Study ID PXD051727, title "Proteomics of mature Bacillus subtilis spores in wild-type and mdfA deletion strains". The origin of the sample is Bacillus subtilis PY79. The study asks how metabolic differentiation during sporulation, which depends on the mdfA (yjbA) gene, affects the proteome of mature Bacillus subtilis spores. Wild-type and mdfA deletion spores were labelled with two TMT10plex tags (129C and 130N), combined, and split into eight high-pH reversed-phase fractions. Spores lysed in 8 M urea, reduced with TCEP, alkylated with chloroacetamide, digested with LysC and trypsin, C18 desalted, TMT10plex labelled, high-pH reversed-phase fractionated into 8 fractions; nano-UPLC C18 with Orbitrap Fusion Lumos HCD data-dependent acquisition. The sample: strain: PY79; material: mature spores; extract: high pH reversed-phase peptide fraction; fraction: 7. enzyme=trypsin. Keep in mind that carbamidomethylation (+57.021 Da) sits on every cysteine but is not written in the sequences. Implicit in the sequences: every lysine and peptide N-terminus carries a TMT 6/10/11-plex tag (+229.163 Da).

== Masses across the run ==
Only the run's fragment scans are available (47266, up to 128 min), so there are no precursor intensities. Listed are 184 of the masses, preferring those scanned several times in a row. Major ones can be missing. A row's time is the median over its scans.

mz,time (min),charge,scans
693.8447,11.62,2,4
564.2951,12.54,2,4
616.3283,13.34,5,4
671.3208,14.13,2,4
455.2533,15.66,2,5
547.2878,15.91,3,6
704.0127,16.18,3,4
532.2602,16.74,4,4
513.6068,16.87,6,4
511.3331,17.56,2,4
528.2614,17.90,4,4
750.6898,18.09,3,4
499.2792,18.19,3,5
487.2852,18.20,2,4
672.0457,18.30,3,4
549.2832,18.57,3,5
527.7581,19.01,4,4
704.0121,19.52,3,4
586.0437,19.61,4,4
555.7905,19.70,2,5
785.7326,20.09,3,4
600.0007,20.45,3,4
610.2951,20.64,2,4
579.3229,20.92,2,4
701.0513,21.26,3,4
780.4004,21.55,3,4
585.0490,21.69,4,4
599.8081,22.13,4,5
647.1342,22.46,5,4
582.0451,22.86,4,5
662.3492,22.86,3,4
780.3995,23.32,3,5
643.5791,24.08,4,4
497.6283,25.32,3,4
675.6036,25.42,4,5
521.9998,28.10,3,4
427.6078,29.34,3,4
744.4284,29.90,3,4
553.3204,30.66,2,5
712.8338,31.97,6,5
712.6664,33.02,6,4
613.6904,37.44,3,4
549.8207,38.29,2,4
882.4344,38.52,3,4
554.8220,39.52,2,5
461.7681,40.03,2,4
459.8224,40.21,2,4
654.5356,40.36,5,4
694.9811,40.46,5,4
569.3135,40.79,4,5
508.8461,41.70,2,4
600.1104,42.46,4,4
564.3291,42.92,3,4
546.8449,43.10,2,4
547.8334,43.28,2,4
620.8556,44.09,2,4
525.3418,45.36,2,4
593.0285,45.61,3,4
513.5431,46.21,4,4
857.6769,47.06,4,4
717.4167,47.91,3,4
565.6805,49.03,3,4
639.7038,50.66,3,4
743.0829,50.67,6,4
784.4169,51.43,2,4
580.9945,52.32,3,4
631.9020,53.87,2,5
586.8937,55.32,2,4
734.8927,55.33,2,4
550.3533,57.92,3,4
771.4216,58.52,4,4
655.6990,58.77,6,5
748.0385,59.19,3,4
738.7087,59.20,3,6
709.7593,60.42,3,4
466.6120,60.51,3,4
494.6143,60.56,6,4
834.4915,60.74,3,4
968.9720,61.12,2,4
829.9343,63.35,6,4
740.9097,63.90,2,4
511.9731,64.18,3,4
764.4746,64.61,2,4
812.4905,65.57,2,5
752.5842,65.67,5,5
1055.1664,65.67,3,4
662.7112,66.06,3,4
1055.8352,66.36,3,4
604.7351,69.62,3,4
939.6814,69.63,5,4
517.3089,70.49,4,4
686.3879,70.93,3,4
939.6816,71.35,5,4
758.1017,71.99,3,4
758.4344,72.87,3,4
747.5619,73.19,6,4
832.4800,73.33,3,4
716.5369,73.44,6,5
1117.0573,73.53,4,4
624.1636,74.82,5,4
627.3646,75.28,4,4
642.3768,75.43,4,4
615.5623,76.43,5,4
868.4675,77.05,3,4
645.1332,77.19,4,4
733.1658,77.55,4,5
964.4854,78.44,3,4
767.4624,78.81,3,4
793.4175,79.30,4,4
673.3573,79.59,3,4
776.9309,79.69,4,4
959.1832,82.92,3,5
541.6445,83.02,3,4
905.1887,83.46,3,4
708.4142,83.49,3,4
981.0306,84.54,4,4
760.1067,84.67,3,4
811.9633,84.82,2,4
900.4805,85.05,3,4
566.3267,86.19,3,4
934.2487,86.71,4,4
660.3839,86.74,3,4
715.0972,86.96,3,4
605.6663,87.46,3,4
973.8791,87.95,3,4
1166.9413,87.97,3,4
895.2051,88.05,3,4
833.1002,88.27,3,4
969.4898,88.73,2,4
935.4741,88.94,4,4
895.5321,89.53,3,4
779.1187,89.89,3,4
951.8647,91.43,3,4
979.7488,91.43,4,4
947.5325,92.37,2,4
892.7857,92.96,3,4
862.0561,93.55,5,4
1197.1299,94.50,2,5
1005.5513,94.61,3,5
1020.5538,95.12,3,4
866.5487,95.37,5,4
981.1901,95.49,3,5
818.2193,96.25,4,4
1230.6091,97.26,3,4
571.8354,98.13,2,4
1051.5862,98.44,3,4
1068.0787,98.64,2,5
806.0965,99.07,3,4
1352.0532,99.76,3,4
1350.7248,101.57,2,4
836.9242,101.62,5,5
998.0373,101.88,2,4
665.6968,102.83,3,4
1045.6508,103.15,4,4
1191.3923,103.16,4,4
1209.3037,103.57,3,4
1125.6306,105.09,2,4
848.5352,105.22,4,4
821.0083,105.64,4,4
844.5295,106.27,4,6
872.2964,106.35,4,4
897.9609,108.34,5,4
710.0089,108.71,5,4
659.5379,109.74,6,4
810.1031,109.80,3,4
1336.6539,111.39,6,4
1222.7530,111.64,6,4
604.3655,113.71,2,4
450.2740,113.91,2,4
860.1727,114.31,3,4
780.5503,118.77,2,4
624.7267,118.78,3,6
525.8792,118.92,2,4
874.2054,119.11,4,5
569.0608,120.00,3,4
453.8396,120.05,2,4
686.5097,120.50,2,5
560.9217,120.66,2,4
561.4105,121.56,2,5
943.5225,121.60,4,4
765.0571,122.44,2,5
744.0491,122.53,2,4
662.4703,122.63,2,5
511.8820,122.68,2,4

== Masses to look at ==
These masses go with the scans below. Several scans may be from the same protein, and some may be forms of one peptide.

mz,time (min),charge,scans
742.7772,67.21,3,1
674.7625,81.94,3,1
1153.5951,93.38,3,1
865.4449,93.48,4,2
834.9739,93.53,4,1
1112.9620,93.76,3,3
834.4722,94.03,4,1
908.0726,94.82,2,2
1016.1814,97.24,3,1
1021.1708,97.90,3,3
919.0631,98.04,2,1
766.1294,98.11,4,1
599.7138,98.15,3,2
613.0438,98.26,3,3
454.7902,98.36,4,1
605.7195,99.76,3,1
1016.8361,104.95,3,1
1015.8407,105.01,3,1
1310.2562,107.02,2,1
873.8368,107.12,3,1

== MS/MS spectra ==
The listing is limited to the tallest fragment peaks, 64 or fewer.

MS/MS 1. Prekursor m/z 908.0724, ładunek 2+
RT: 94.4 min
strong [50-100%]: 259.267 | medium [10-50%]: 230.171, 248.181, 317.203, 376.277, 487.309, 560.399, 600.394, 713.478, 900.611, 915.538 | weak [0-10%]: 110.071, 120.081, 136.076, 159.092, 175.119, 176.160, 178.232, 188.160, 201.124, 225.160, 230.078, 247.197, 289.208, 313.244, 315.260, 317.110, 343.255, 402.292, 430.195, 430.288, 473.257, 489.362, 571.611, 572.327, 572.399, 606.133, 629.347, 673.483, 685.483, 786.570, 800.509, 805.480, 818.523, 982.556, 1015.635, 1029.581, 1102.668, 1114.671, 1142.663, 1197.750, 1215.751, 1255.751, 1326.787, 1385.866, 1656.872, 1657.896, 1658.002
Peak labels: 376.277 -> y1, 489.362 -> y2, 560.399 -> y3, 673.483 -> y4, 786.570 -> y5, 900.611 -> y6, 1015.635 -> y7, 1102.668 -> y8, 1215.751 -> y9, 1385.866 -> y11, 317.203 -> b1, 430.288 -> b2, 487.309 -> b3, 600.394 -> b4, 713.478 -> b5, 800.509 -> b6, 915.538 -> b7, 1029.581 -> b8, 1142.663 -> b9, 1255.751 -> b10, 1326.787 -> b11, 1197.750 -> y9-H2O, 289.208 -> a1, 402.292 -> a2, 572.399 -> a4, 685.483 -> a5, 1114.671 -> a9, 201.124 -> internal-IS, 230.078 -> internal-DN, 317.110 -> internal-SDN, 430.195 -> internal-ISDN, 230.171 -> intact tag
Top candidate: SIGLISDNLLALK
How sure: almost certain, 99%
Lower-ranked matches: none found

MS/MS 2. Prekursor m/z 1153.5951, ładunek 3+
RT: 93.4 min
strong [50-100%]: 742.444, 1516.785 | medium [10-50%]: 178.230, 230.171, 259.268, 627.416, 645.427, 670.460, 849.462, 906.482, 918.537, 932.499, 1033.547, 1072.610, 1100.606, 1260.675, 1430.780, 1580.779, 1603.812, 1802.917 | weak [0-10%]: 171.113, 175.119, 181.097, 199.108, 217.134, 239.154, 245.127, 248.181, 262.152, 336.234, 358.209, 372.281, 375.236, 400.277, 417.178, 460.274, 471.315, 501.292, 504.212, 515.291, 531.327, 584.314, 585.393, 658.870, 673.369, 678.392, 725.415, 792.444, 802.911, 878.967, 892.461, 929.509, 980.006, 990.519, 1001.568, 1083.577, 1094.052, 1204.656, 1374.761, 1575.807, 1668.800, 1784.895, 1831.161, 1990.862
Peak labels: 175.119 -> y1, 262.152 -> y2, 375.236 -> y3, 531.327 -> y5, 678.392 -> y6, 792.444 -> y8, 849.462 -> y9, 400.277 -> b2, 471.315 -> b3, 627.416 -> b4, 742.444 -> b5, 1580.779 -> b13, 245.127 -> y2-NH3, 358.209 -> y3-NH3, 932.499 -> y10-CH4SO, 1033.547 -> y11-CH4SO, 1260.675 -> y14-CH4SO, 1430.780 -> y16-CH4SO, 725.415 -> b5-NH3, 929.509 -> b7-NH3, 1100.606 -> b9-CH4SO, 1516.785 -> b13-CH4SO, 1603.812 -> b14-CH4SO, 372.281 -> a2, 417.178 -> internal-PFGD, 504.212 -> internal-PFGDS, 230.171 -> intact tag
Top candidate: GLARDGFM(ox)APFGDSPTVGIGGITM(ox)GGGFGVLSR
How sure: highly likely, 90%
Lower-ranked matches: none found

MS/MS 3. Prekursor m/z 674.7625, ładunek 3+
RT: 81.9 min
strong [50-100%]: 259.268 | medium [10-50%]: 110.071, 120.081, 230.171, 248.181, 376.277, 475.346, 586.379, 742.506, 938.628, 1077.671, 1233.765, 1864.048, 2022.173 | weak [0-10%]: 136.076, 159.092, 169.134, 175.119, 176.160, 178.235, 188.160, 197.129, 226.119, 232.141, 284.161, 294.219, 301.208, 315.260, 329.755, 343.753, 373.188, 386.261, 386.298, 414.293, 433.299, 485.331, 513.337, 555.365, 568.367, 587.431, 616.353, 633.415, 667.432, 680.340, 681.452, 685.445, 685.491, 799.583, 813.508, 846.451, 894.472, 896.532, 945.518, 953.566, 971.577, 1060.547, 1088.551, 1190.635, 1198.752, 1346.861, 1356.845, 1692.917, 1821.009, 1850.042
Peak labels: 376.277 -> y1, 475.346 -> y2, 742.506 -> y5, 938.628 -> y7, 301.208 -> b1, 414.293 -> b2, 485.331 -> b3, 586.379 -> b4, 685.445 -> b5, 813.508 -> b6, 971.577 -> b8, 568.367 -> b4-H2O, 667.432 -> b5-H2O, 953.566 -> b8-H2O, 386.298 -> a2, 230.171 -> intact tag
Top candidate: AIATVQTGIPVGPLVK
How sure: almost certain, 99%
Lower-ranked matches: none found

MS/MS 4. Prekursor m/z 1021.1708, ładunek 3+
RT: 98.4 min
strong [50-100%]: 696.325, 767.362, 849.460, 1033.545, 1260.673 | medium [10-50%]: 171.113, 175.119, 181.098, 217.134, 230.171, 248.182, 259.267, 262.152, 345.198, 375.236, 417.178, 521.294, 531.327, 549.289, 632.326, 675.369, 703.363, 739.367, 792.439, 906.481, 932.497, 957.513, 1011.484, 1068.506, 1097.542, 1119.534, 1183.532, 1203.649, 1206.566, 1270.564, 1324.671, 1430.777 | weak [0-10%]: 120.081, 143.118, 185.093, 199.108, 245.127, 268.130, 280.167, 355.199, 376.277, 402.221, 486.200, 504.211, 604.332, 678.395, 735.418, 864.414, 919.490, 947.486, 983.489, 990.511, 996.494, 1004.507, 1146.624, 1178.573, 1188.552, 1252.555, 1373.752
Relative to scan 2, this peptide measures about 397.27 Da lighter. Recurring here: scan 2's y1, y2, y3, y5, y6, y8 and y9. Shifted by that mass: that scan's b13 to 1183.532 (b9 here).
Peak labels: 175.119 -> y1, 262.152 -> y2, 375.236 -> y3, 531.327 -> y5, 678.395 -> y6, 735.418 -> y7, 792.439 -> y8, 849.460 -> y9, 996.494 -> y10, 1097.542 -> y11, 1324.671 -> y14, 345.198 -> b1, 402.221 -> b2, 549.289 -> b3, 696.325 -> b4, 767.362 -> b5, 864.414 -> b6, 1011.484 -> b7, 1068.506 -> b8, 1183.532 -> b9, 1270.564 -> b10, 245.127 -> y2-NH3, 932.497 -> y10-CH4SO, 1033.545 -> y11-CH4SO, 1146.624 -> y12-CH4SO, 1203.649 -> y13-CH4SO, 1260.673 -> y14-CH4SO, 1373.752 -> y15-CH4SO, 1430.777 -> y16-CH4SO, 632.326 -> b4-CH4SO, 703.363 -> b5-CH4SO, 947.486 -> b7-CH4SO, 1004.507 -> b8-CH4SO, 1119.534 -> b9-CH4SO, 1206.566 -> b10-CH4SO, 1252.555 -> b10-H2O, 521.294 -> a3, 739.367 -> a5, 983.489 -> a7, 143.118 -> internal-GI-CO, 171.113 -> internal-GI, 181.098 -> internal-PT-H2O, 185.093 -> internal-SP, 199.108 -> internal-PT, 355.199 -> internal-PTVG, 417.178 -> internal-PFGD, 504.211 -> internal-PFGDS, 120.081 -> Imm-F, 230.171 -> intact tag
Top candidate: DGFM(ox)APFGDSPTVGIGGITM(ox)GGGFGVLSR
How sure: almost certain, 99%
Lower-ranked matches: none found

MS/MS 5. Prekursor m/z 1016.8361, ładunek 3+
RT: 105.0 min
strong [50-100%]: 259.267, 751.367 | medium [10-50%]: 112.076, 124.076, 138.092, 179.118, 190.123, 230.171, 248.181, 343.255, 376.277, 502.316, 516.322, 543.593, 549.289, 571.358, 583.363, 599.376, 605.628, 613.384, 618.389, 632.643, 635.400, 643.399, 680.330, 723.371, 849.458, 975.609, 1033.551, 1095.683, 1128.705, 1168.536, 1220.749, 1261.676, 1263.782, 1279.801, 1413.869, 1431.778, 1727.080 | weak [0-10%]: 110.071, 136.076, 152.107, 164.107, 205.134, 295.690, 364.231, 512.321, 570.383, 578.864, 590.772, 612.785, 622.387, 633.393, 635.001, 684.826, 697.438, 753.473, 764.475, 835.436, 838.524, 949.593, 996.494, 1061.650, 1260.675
Peak labels: 849.458 -> y9, 996.494 -> y10, 549.289 -> b3, 680.330 -> b4, 751.367 -> b5, 179.118 -> y3-H2O²⁺, 1033.551 -> y11-CH4SO, 1260.675 -> y14-CH4SO, 723.371 -> a5, 230.171 -> intact tag, 1261.676 -> y14-CH4SO isotope
Top candidate: DGFMAPFGDSPTVGIGGITM(ox)GGGFGVLSR selected as M+3
How sure: about even, 60%
Lower-ranked matches: none found

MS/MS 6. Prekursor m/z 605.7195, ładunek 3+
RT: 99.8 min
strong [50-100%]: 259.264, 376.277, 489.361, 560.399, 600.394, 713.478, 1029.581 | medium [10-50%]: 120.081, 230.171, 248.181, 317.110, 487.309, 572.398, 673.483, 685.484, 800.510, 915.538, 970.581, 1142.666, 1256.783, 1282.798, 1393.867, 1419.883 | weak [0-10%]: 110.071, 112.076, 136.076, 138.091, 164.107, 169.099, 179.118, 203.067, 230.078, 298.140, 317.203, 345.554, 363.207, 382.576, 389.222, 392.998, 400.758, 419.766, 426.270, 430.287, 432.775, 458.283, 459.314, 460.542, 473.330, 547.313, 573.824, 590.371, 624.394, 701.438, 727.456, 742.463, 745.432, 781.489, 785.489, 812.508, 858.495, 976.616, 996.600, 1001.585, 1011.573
Same neutral mass as scan 1, in a different charge state, but 5 min later. Recurring here: that scan's b6, b7, b8, b9, y1, y2, y3 and y4.
Peak labels: 376.277 -> y1, 489.361 -> y2, 560.399 -> y3, 673.483 -> y4, 317.203 -> b1, 430.287 -> b2, 487.309 -> b3, 600.394 -> b4, 713.478 -> b5, 800.510 -> b6, 915.538 -> b7, 1029.581 -> b8, 1142.666 -> b9, 1011.573 -> b8-H2O, 459.314 -> a3, 572.398 -> a4, 685.484 -> a5, 1001.585 -> a8, 203.067 -> internal-SD, 230.078 -> internal-DN, 317.110 -> internal-SDN, 230.171 -> intact tag
Top candidate: SIGLISDNLLALK
How sure: almost certain, 99%
Lower-ranked matches: none found

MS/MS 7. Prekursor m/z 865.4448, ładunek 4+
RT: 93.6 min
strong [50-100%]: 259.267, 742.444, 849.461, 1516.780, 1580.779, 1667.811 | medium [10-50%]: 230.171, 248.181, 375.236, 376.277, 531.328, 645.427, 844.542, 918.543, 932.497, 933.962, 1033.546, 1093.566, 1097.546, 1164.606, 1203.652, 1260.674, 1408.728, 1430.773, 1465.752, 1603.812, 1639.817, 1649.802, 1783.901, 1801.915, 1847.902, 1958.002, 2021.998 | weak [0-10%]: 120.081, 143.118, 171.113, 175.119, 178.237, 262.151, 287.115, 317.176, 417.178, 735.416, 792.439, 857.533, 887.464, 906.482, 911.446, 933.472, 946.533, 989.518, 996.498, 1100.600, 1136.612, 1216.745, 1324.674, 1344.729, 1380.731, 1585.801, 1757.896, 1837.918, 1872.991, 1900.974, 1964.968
The same neutral mass as scan 2, in a different charge state and at about the same time. Shared peaks include that scan's b5, b13, y1, y2, y3, y5, y8 and y9.
Peak labels: 175.119 -> y1, 262.151 -> y2, 375.236 -> y3, 531.328 -> y5, 735.416 -> y7, 792.439 -> y8, 849.461 -> y9, 996.498 -> y10, 1097.546 -> y11, 1324.674 -> y14, 742.444 -> b5, 946.533 -> b7, 1093.566 -> b8, 1164.606 -> b9, 1408.728 -> b11, 1465.752 -> b12, 1580.779 -> b13, 1667.811 -> b14, 1964.968 -> b17, 2021.998 -> b18, 932.497 -> y10-CH4SO, 1033.546 -> y11-CH4SO, 1203.652 -> y13-CH4SO, 1260.674 -> y14-CH4SO, 1430.773 -> y16-CH4SO, 887.464 -> y19-H2O²⁺, 1344.729 -> b11-CH4SO, 1516.780 -> b13-CH4SO, 1603.812 -> b14-CH4SO, 1649.802 -> b14-H2O, 1801.915 -> b16-CH4SO, 1847.902 -> b16-H2O, 1900.974 -> b17-CH4SO, 1958.002 -> b18-CH4SO, 918.543 -> a7, 1136.612 -> a9, 1380.731 -> a11, 1639.817 -> a14, 143.118 -> internal-GI-CO, 171.113 -> internal-GI, 417.178 -> internal-PFGD, 120.081 -> Imm-F, 230.171 -> intact tag
Top candidate: GLARDGFM(ox)APFGDSPTVGIGGITM(ox)GGGFGVLSR
How sure: highly likely, 90%
Lower-ranked matches: none found

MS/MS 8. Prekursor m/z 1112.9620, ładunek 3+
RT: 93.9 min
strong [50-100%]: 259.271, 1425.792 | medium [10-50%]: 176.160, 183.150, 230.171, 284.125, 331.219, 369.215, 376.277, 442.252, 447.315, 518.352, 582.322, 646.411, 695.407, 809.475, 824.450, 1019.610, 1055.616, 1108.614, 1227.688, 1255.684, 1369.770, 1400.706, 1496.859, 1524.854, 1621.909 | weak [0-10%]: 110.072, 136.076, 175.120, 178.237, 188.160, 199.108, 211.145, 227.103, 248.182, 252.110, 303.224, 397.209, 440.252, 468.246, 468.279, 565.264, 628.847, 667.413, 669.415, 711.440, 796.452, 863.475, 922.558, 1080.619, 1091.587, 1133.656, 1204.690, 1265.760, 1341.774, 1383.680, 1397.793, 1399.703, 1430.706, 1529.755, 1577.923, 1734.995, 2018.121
Peak labels: 376.277 -> y1, 447.315 -> y2, 518.352 -> y3, 646.411 -> y4, 809.475 -> y5, 922.558 -> y6, 1019.610 -> y7, 1133.656 -> y8, 1204.690 -> y9, 442.252 -> b2, 711.440 -> b4, 1108.614 -> b7, 1255.684 -> b8, 1425.792 -> b10, 1524.854 -> b11, 1621.909 -> b12, 1734.995 -> b13, 2018.121 -> b16, 1091.587 -> b7-NH3, 1080.619 -> a7, 1227.688 -> a8, 1397.793 -> a10, 1496.859 -> a11, 183.150 -> internal-PI-CO, 199.108 -> internal-PE-CO, 211.145 -> internal-PI, 227.103 -> internal-PE, 284.125 -> internal-PEG, 397.209 -> internal-IPEG, 468.246 -> internal-PEGIA, 110.072 -> Imm-H, 136.076 -> Imm-Y, 230.171 -> intact tag
Top candidate: PDIRPHYFIGVPIPEGIANPIYQAAK selected as M+2
How sure: almost certain, 99%
Lower-ranked matches: none found

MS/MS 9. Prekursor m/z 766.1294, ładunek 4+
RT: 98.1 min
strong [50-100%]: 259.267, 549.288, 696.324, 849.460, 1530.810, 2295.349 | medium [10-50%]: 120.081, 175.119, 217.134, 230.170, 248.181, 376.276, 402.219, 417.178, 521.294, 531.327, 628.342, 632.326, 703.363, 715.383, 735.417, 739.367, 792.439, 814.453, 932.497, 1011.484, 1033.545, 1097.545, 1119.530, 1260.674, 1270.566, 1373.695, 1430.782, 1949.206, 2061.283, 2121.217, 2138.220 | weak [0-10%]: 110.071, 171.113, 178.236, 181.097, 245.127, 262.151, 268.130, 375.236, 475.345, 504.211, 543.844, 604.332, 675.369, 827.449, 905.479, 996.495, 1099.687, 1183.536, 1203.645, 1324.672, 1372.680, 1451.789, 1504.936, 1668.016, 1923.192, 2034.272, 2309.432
Same neutral mass as scan 4, at another charge and at about the same time. Recurring here: scan 4's y3, y5, y7, y8, y9, y10, y11 and y14.
Peak labels: 175.119 -> y1, 262.151 -> y2, 375.236 -> y3, 531.327 -> y5, 735.417 -> y7, 792.439 -> y8, 849.460 -> y9, 996.495 -> y10, 1097.545 -> y11, 1324.672 -> y14, 402.219 -> b2, 549.288 -> b3, 696.324 -> b4, 1011.484 -> b7, 1183.536 -> b9, 1270.566 -> b10, 245.127 -> y2-NH3, 932.497 -> y10-CH4SO, 1033.545 -> y11-CH4SO, 1203.645 -> y13-CH4SO, 1260.674 -> y14-CH4SO, 1430.782 -> y16-CH4SO, 632.326 -> b4-CH4SO, 703.363 -> b5-CH4SO, 1119.530 -> b9-CH4SO, 521.294 -> a3, 417.178 -> internal-PFGD, 504.211 -> internal-PFGDS, 120.081 -> Imm-F, 230.170 -> intact tag
Top candidate: DGFM(ox)APFGDSPTVGIGGITM(ox)GGGFGVLSR
How sure: almost certain, 99%
Lower-ranked matches: none found
Looks chimeric with: GDLAEVVVNALKPIQDR [z=3] - 628.342 -> y5, 715.383 -> b5, 814.453 -> b6, 1668.016 -> b12

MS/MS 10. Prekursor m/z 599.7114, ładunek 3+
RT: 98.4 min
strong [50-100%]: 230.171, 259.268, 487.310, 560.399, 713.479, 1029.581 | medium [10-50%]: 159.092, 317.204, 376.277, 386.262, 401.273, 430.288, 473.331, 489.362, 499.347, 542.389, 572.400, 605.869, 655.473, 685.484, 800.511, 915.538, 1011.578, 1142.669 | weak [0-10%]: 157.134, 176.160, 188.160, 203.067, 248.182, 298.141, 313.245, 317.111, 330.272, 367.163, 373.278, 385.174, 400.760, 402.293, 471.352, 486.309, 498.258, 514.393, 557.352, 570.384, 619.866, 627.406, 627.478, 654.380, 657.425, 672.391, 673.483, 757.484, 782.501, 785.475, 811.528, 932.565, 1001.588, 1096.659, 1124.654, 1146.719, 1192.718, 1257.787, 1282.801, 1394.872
Peak labels: no assignments
Top candidate: no confident match

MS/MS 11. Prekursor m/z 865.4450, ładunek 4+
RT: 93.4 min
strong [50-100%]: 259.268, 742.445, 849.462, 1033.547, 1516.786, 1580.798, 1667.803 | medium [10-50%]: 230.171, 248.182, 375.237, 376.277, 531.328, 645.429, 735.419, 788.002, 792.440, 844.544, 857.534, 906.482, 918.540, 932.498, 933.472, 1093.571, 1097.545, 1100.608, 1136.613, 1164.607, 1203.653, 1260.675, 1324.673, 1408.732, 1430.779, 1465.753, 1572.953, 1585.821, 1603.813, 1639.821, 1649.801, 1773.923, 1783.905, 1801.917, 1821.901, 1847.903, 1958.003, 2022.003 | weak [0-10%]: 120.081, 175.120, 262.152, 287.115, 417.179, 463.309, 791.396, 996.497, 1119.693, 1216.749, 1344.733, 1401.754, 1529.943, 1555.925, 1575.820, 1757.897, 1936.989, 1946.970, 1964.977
Same precursor as scan 7 and at about the same time. The peaks in common include scan 7's y3, y5, y7, y8, y9, y10, y11 and y14.
Peak labels: 175.120 -> y1, 262.152 -> y2, 375.237 -> y3, 531.328 -> y5, 735.419 -> y7, 792.440 -> y8, 849.462 -> y9, 996.497 -> y10, 1097.545 -> y11, 1324.673 -> y14, 742.445 -> b5, 1093.571 -> b8, 1164.607 -> b9, 1408.732 -> b11, 1465.753 -> b12, 1667.803 -> b14, 1964.977 -> b17, 2022.003 -> b18, 932.498 -> y10-CH4SO, 1033.547 -> y11-CH4SO, 1203.653 -> y13-CH4SO, 1260.675 -> y14-CH4SO, 1430.779 -> y16-CH4SO, 1100.608 -> b9-CH4SO, 1344.733 -> b11-CH4SO, 1401.754 -> b12-CH4SO, 1516.786 -> b13-CH4SO, 1603.813 -> b14-CH4SO, 1649.801 -> b14-H2O, 1801.917 -> b16-CH4SO, 1847.903 -> b16-H2O, 1946.970 -> b17-H2O, 1958.003 -> b18-CH4SO, 1136.613 -> a9, 1639.821 -> a14, 1936.989 -> a17, 417.179 -> internal-PFGD, 120.081 -> Imm-F, 230.171 -> intact tag
Top candidate: GLARDGFM(ox)APFGDSPTVGIGGITM(ox)GGGFGVLSR
How sure: highly likely, 90%
Lower-ranked matches: none found

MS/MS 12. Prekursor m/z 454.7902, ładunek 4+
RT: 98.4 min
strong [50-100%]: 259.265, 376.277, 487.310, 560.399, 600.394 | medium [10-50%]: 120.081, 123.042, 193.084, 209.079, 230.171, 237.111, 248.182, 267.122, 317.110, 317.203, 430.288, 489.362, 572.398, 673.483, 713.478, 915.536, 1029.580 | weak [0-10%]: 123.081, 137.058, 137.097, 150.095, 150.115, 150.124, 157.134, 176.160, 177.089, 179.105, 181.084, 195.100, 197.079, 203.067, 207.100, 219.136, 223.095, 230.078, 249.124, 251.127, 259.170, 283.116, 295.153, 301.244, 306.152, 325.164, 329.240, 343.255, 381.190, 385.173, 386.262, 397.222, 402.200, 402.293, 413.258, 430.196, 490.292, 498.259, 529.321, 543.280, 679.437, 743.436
Peak labels: 376.277 -> y1, 489.362 -> y2, 560.399 -> y3, 673.483 -> y4, 317.203 -> b1, 430.288 -> b2, 487.310 -> b3, 600.394 -> b4, 713.478 -> b5, 915.536 -> b7, 1029.580 -> b8, 402.293 -> a2, 572.398 -> a4, 203.067 -> internal-SD, 230.078 -> internal-DN, 317.110 -> internal-SDN, 430.196 -> internal-ISDN, 230.171 -> intact tag
Top candidate: SIGLISDNLLALK selected as M+1
How sure: almost certain, 99%
Lower-ranked matches: none found

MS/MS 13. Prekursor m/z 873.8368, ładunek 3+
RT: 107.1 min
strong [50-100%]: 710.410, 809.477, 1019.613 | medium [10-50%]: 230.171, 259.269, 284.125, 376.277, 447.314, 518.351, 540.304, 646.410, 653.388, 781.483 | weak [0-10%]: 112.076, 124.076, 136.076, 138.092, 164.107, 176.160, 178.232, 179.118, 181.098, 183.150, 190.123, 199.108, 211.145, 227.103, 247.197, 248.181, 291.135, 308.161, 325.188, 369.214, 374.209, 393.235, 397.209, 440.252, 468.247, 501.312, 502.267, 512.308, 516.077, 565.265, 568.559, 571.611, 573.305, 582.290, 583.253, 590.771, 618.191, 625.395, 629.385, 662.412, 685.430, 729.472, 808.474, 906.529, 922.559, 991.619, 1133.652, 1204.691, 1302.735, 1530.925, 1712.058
Peak labels: 376.277 -> y1, 447.314 -> y2, 518.351 -> y3, 646.410 -> y4, 922.559 -> y6, 1133.652 -> y8, 1204.691 -> y9, 393.235 -> b1, 540.304 -> b2, 653.388 -> b3, 710.410 -> b4, 809.477 -> b5, 906.529 -> b6, 1019.613 -> b7, 1302.735 -> b10, 629.385 -> y4-NH3, 512.308 -> a2, 625.395 -> a3, 781.483 -> a5, 991.619 -> a7, 183.150 -> internal-PI-CO, 199.108 -> internal-PE-CO, 211.145 -> internal-PI, 227.103 -> internal-PE, 284.125 -> internal-PEG, 325.188 -> internal-NPI, 374.209 -> internal-PIY, 397.209 -> internal-IPEG, 468.247 -> internal-PEGIA, 502.267 -> internal-PIYQ, 573.305 -> internal-PIYQA, 582.290 -> internal-PEGIAN, 136.076 -> Imm-Y, 230.171 -> intact tag
Top candidate: YFIGVPIPEGIANPIYQAAK
How sure: almost certain, 99%
Lower-ranked matches: none found

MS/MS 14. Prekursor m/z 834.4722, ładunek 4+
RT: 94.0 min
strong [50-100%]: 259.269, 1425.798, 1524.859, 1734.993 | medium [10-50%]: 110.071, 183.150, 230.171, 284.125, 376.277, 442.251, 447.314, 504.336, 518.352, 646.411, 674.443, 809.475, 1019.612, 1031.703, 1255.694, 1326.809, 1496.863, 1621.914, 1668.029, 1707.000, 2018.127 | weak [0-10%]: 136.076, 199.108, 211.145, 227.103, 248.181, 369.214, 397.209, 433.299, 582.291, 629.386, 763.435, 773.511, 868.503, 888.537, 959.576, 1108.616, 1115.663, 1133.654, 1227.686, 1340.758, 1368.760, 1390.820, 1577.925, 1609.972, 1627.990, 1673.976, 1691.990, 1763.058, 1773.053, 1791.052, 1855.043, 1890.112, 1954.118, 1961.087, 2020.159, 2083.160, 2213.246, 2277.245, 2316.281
Compared with scan 13, the neutral mass is about 715.37 Da heavier. The peaks in common include that scan's y1, y2, y3, y4 and y8. Moved by the same mass: scan 13's b1 to 1108.616 (b7 here), b2 to 1255.694 (b8 here), b3 to 1368.760 (b9 here), b4 to 1425.798 (b10 here), b5 to 1524.859 (b11 here).
Peak labels: 376.277 -> y1, 447.314 -> y2, 518.352 -> y3, 646.411 -> y4, 809.475 -> y5, 1019.612 -> y7, 1133.654 -> y8, 442.251 -> b2, 1108.616 -> b7, 1255.694 -> b8, 1368.760 -> b9, 1425.798 -> b10, 1524.859 -> b11, 1621.914 -> b12, 1734.993 -> b13, 1961.087 -> b15, 2018.127 -> b16, 2316.281 -> b19, 629.386 -> y4-NH3, 1227.686 -> a8, 1496.863 -> a11, 1707.000 -> a13, 183.150 -> internal-PI-CO, 199.108 -> internal-PE-CO, 211.145 -> internal-PI, 227.103 -> internal-PE, 284.125 -> internal-PEG, 397.209 -> internal-IPEG, 582.291 -> internal-PEGIAN, 110.071 -> Imm-H, 136.076 -> Imm-Y, 230.171 -> intact tag
Top candidate: PDIRPHYFIGVPIPEGIANPIYQAAK
How sure: almost certain, 99%
Lower-ranked matches: none found

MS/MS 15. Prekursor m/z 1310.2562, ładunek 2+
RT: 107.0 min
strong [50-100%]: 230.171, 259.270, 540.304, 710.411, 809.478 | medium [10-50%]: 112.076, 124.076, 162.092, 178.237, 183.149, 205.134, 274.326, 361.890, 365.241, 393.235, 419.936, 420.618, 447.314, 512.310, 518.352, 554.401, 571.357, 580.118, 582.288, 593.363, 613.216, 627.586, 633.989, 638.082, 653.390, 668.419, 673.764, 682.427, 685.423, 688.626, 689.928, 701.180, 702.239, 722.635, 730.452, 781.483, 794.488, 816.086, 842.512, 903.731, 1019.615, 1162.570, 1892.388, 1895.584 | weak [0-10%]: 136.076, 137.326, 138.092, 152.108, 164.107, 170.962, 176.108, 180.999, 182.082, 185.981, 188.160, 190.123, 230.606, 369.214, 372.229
The same neutral mass as scan 13, at another charge and at about the same time. The peaks in common include scan 13's b1, b2, b3, b4, b5, b7, y2 and y3.
Peak labels: 447.314 -> y2, 518.352 -> y3, 393.235 -> b1, 540.304 -> b2, 653.390 -> b3, 710.411 -> b4, 809.478 -> b5, 1019.615 -> b7, 365.241 -> a1, 512.310 -> a2, 781.483 -> a5, 582.288 -> internal-PEGIAN, 136.076 -> Imm-Y, 230.171 -> intact tag
Top candidate: YFIGVPIPEGIANPIYQAAK
How sure: highly likely, 85%
Lower-ranked matches: none found

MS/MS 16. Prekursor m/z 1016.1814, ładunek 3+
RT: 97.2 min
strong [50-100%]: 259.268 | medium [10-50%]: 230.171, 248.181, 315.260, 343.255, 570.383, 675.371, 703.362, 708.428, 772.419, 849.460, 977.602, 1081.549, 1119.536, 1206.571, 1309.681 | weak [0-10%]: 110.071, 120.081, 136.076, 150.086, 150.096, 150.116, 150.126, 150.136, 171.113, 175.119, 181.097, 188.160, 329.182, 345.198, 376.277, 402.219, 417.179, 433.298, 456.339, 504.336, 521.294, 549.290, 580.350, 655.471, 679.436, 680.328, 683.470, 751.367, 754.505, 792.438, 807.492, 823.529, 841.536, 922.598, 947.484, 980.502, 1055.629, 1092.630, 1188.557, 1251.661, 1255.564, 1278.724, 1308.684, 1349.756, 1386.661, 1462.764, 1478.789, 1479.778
Peak labels: 175.119 -> y1, 792.438 -> y8, 849.460 -> y9, 980.502 -> y10, 1081.549 -> y11, 1251.661 -> y13, 1308.684 -> y14, 1478.789 -> y16, 345.198 -> b1, 402.219 -> b2, 549.290 -> b3, 680.328 -> b4, 751.367 -> b5, 521.294 -> a3, 120.081 -> Imm-F, 230.171 -> intact tag, 1309.681 -> y14 isotope
Top candidate: DGFMAP(ox)FGDSPTVGIGGITMGGGFGVLSR selected as M+1
How sure: about even, 40%
Lower-ranked matches: DGFMAPFGDSP(ox)TVGIGGITMGGGFGVLSR selected as M+1 - about even, 40%; DGFM(ox)APFGDSPTVGIGGITMGGGFGVLSR selected as M+1 - less likely, 5%

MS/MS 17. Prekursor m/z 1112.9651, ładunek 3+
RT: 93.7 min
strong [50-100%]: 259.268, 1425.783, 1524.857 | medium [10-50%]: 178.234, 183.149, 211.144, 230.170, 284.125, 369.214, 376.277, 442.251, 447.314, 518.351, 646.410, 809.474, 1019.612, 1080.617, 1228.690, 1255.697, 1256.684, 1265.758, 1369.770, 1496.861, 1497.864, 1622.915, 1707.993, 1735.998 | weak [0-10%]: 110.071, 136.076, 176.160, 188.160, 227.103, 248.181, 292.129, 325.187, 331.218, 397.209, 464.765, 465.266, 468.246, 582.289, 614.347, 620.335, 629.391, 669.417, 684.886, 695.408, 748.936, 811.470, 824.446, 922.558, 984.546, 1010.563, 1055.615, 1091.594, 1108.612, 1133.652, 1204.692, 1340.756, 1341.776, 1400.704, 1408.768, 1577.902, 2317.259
Peak labels: 376.277 -> y1, 447.314 -> y2, 518.351 -> y3, 646.410 -> y4, 809.474 -> y5, 922.558 -> y6, 1019.612 -> y7, 1133.652 -> y8, 1204.692 -> y9, 442.251 -> b2, 1108.612 -> b7, 684.886 -> b9²⁺, 1425.783 -> b10, 1524.857 -> b11, 464.765 -> b6-NH3²⁺, 1091.594 -> b7-NH3, 1408.768 -> b10-NH3, 1080.617 -> a7, 1496.861 -> a11, 183.149 -> internal-PI-CO, 211.144 -> internal-PI, 227.103 -> internal-PE, 284.125 -> internal-PEG, 292.129 -> internal-YQ, 325.187 -> internal-NPI, 397.209 -> internal-IPEG, 468.246 -> internal-PEGIA, 582.289 -> internal-PEGIAN, 110.071 -> Imm-H, 136.076 -> Imm-Y, 230.170 -> intact tag, 465.266 -> b6-NH3²⁺ isotope, 1497.864 -> a11 isotope
Top candidate: PDIRPHYFIGVPIPEGIANPIYQAAK selected as M+2
How sure: almost certain, 99%
Lower-ranked matches: none found

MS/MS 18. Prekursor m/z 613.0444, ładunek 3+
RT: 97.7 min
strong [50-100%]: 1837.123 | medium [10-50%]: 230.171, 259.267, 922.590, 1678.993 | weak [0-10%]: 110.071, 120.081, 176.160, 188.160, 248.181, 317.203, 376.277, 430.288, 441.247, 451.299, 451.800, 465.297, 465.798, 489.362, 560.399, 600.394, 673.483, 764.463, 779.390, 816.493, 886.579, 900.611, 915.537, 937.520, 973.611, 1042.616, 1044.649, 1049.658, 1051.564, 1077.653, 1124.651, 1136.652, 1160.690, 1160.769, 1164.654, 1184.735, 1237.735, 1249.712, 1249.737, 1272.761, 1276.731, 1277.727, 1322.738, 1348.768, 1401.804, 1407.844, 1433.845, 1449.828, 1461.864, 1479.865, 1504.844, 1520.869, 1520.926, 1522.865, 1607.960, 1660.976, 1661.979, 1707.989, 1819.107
Peak labels: 376.277 -> y1, 489.362 -> y2, 560.399 -> y3, 673.483 -> y4, 900.611 -> y6, 1124.651 -> y8, 1237.735 -> y9, 1407.844 -> y11, 1520.926 -> y12, 317.203 -> b1, 430.288 -> b2, 600.394 -> b4, 937.520 -> b7, 1051.564 -> b8, 1164.654 -> b9, 1277.727 -> b10, 1348.768 -> b11, 1461.864 -> b12, 1136.652 -> a9, 1249.737 -> a10, 1837.123 -> precursor, 230.171 -> intact tag
Top candidate: SIGLISDNLLALK with a sodium ion in place of a proton (+21.982 Da); the site is not settled
How sure: about even, 40%
Lower-ranked matches: none found

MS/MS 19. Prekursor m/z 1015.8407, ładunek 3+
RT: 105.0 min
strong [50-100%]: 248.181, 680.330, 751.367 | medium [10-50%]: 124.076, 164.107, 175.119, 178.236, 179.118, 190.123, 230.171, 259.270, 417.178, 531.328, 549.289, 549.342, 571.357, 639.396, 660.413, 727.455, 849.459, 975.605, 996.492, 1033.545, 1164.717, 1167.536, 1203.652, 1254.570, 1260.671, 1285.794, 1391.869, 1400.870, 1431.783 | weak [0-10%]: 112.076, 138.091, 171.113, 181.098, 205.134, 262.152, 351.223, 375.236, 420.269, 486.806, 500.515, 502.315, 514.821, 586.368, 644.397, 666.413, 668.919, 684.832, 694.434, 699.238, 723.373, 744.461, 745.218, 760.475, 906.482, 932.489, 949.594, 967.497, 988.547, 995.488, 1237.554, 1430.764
Against scan 9, the neutral mass is about 15.99 Da lighter. The peaks in common include scan 9's b3, y1, y2, y3, y5, y9 and y10. Shifted by that mass: that scan's b4 to 680.330, b7 to 995.488, b9 to 1167.536, b10 to 1254.570.
Peak labels: 175.119 -> y1, 262.152 -> y2, 375.236 -> y3, 531.328 -> y5, 849.459 -> y9, 996.492 -> y10, 549.289 -> b3, 680.330 -> b4, 751.367 -> b5, 995.488 -> b7, 1167.536 -> b9, 1254.570 -> b10, 179.118 -> y3-H2O²⁺, 1033.545 -> y11-CH4SO, 1203.652 -> y13-CH4SO, 1260.671 -> y14-CH4SO, 723.373 -> a5, 967.497 -> a7, 417.178 -> internal-PFGD, 230.171 -> intact tag
Top candidate: DGFMAPFGDSPTVGIGGITM(ox)GGGFGVLSR
How sure: highly likely, 90%
Lower-ranked matches: none found

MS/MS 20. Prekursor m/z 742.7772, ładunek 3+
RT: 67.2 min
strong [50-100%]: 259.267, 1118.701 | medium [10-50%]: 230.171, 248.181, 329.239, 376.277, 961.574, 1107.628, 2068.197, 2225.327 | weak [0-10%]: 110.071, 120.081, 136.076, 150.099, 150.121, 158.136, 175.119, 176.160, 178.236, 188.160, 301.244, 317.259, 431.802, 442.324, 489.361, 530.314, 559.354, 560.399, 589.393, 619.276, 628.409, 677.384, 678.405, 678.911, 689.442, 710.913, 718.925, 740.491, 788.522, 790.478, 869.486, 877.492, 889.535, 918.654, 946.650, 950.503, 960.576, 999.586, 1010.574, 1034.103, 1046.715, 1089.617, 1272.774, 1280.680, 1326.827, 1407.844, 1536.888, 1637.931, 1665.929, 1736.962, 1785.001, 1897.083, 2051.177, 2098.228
Peak labels: 376.277 -> y1, 489.361 -> y2, 560.399 -> y3, 689.442 -> y4, 1010.574 -> y7, 1107.628 -> y8, 1897.083 -> y13, 329.239 -> b1, 442.324 -> b2, 589.393 -> b3, 946.650 -> b4, 1118.701 -> b6, 1272.774 -> b8, 1536.888 -> b10, 1665.929 -> b11, 1736.962 -> b12, 1089.617 -> y8-H2O, 301.244 -> a1, 918.654 -> a4, 1637.931 -> a11, 2225.327 -> precursor, 530.314 -> internal-KGD, 619.276 -> internal-PGYTEA, 677.384 -> internal-FKGD, 120.081 -> Imm-F, 136.076 -> Imm-Y, 230.171 -> intact tag
Top candidate: VIFKGDPGYTEAIK selected as M+1
How sure: almost certain, 99%
Lower-ranked matches: none found

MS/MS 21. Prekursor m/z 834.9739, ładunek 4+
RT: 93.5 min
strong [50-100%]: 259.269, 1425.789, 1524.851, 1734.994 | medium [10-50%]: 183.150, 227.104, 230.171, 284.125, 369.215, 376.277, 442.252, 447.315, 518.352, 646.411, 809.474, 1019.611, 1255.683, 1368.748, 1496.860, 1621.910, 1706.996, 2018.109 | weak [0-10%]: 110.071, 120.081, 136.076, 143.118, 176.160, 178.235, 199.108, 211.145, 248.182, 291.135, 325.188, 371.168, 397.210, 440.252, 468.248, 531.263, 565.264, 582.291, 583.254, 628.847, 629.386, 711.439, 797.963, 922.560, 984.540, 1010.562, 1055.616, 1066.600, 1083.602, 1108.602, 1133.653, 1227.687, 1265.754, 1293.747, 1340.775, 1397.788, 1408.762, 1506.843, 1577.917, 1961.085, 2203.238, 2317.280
Peak labels: 376.277 -> y1, 447.315 -> y2, 518.352 -> y3, 646.411 -> y4, 809.474 -> y5, 922.560 -> y6, 1019.611 -> y7, 1133.653 -> y8, 442.252 -> b2, 711.439 -> b4, 1255.683 -> b8, 1425.789 -> b10, 1524.851 -> b11, 1621.910 -> b12, 1734.994 -> b13, 1961.085 -> b15, 2018.109 -> b16, 629.386 -> y4-NH3, 1408.762 -> b10-NH3, 1506.843 -> b11-H2O, 1227.687 -> a8, 1397.788 -> a10, 1496.860 -> a11, 1706.996 -> a13, 183.150 -> internal-PI-CO, 199.108 -> internal-PE-CO, 211.145 -> internal-PI, 227.104 -> internal-PE, 284.125 -> internal-PEG, 325.188 -> internal-NPI, 397.210 -> internal-IPEG, 468.248 -> internal-PEGIA, 582.291 -> internal-PEGIAN, 110.071 -> Imm-H, 120.081 -> Imm-F, 136.076 -> Imm-Y, 230.171 -> intact tag
Top candidate: PDIRPHYFIGVPIPEGIANPIYQAAK selected as M+2
How sure: almost certain, 98%
Lower-ranked matches: none found

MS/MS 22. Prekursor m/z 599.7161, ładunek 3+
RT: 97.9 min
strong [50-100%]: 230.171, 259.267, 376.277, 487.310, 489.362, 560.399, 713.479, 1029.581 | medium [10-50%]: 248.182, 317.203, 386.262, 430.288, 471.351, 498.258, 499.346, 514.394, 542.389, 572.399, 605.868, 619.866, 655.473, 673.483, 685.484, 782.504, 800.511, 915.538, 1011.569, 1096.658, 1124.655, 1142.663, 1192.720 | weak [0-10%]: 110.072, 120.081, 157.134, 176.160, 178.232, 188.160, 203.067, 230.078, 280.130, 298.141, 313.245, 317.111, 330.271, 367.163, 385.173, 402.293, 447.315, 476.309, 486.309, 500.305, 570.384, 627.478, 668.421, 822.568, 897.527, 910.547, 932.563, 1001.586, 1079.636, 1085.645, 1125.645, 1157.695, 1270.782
Peak labels: no assignments
Top candidate: no peptide assigned

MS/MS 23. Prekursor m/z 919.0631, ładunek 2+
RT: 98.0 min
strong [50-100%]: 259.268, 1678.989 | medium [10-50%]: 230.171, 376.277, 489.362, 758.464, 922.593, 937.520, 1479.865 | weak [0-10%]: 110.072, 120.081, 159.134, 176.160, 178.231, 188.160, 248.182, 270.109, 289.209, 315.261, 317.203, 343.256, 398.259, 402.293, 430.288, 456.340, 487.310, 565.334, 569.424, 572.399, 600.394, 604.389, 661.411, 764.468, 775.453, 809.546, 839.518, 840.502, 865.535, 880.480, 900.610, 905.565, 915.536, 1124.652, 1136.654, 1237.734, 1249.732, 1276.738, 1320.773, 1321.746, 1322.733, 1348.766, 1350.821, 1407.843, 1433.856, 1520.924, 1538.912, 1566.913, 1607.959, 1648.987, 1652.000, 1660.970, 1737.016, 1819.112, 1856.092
Relative to scan 6, this peptide measures about 21.97 Da heavier. Recurring here: that scan's b1, b2, b3, b4, y1 and y2. Moved by the same mass: scan 6's b7 to 937.520.
Peak labels: 376.277 -> y1, 489.362 -> y2, 900.610 -> y6, 1124.652 -> y8, 1237.734 -> y9, 1350.821 -> y10, 1407.843 -> y11, 1520.924 -> y12, 317.203 -> b1, 430.288 -> b2, 487.310 -> b3, 600.394 -> b4, 937.520 -> b7, 1348.766 -> b11, 289.209 -> a1, 402.293 -> a2, 572.399 -> a4, 1320.773 -> a11, 230.171 -> intact tag
Top candidate: SIGLISDNLLALK + a sodium ion in place of a proton (+21.982 Da) (site open)
How sure: highly likely, 90%
Lower-ranked matches: none found

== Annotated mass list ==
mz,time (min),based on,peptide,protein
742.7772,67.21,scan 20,VIFKGDPGYTEAIK selected as M+1,yvdP
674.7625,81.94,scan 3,AIATVQTGIPVGPLVK,yvdP
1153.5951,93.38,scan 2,GLARDGFM(ox)APFGDSPTVGIGGITM(ox)GGGFGVLSR,yvdP
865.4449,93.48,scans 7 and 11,GLARDGFM(ox)APFGDSPTVGIGGITM(ox)GGGFGVLSR,yvdP
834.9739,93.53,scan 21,PDIRPHYFIGVPIPEGIANPIYQAAK selected as M+2,ytlP
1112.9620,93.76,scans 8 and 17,PDIRPHYFIGVPIPEGIANPIYQAAK selected as M+2,ytlP
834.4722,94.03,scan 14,PDIRPHYFIGVPIPEGIANPIYQAAK,ytlP
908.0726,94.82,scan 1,SIGLISDNLLALK,yvdP
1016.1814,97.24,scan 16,DGFMAP(ox)FGDSPTVGIGGITMGGGFGVLSR selected as M+1 (site uncertain),yvdP
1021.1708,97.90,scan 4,DGFM(ox)APFGDSPTVGIGGITM(ox)GGGFGVLSR,yvdP
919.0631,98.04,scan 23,"SIGLISDNLLALK and a sodium ion in place of a proton (+21.982 Da), position not fixed by the fragments",yvdP
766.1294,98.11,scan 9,DGFM(ox)APFGDSPTVGIGGITM(ox)GGGFGVLSR,yvdP
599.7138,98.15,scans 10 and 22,unknown,-
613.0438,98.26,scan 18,SIGLISDNLLALK with a sodium ion in place of a proton (+21.982 Da); the site is not settled (only a guess),"yvdP, if the peptide is right"
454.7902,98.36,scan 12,SIGLISDNLLALK selected as M+1,yvdP
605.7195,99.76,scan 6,SIGLISDNLLALK,yvdP
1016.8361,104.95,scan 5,DGFMAPFGDSPTVGIGGITM(ox)GGGFGVLSR selected as M+3 (uncertain),"yvdP, if the peptide is right"
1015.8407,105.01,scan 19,DGFMAPFGDSPTVGIGGITM(ox)GGGFGVLSR,yvdP
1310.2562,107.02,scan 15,YFIGVPIPEGIANPIYQAAK,ytlP
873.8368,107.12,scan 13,YFIGVPIPEGIANPIYQAAK,ytlP

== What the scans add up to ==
- Scans 1, 2, 3, 4, 6, 7, 9, 11, 12, 16, 19, 20 and 23: 5 peptides of Uncharacterized FAD-linked oxidoreductase YvdP (yvdP, O06997). These scans cover residues 10-23 and 96-157 of its 447 residues. Scans 5 and 18 may belong here too.
- Scans 8, 13, 14, 15, 17 and 21: 2 peptides of RNA 2',3'-cyclic phosphodiesterase (ytlP, O34570). These scans cover residues 2-27 of its 183 residues.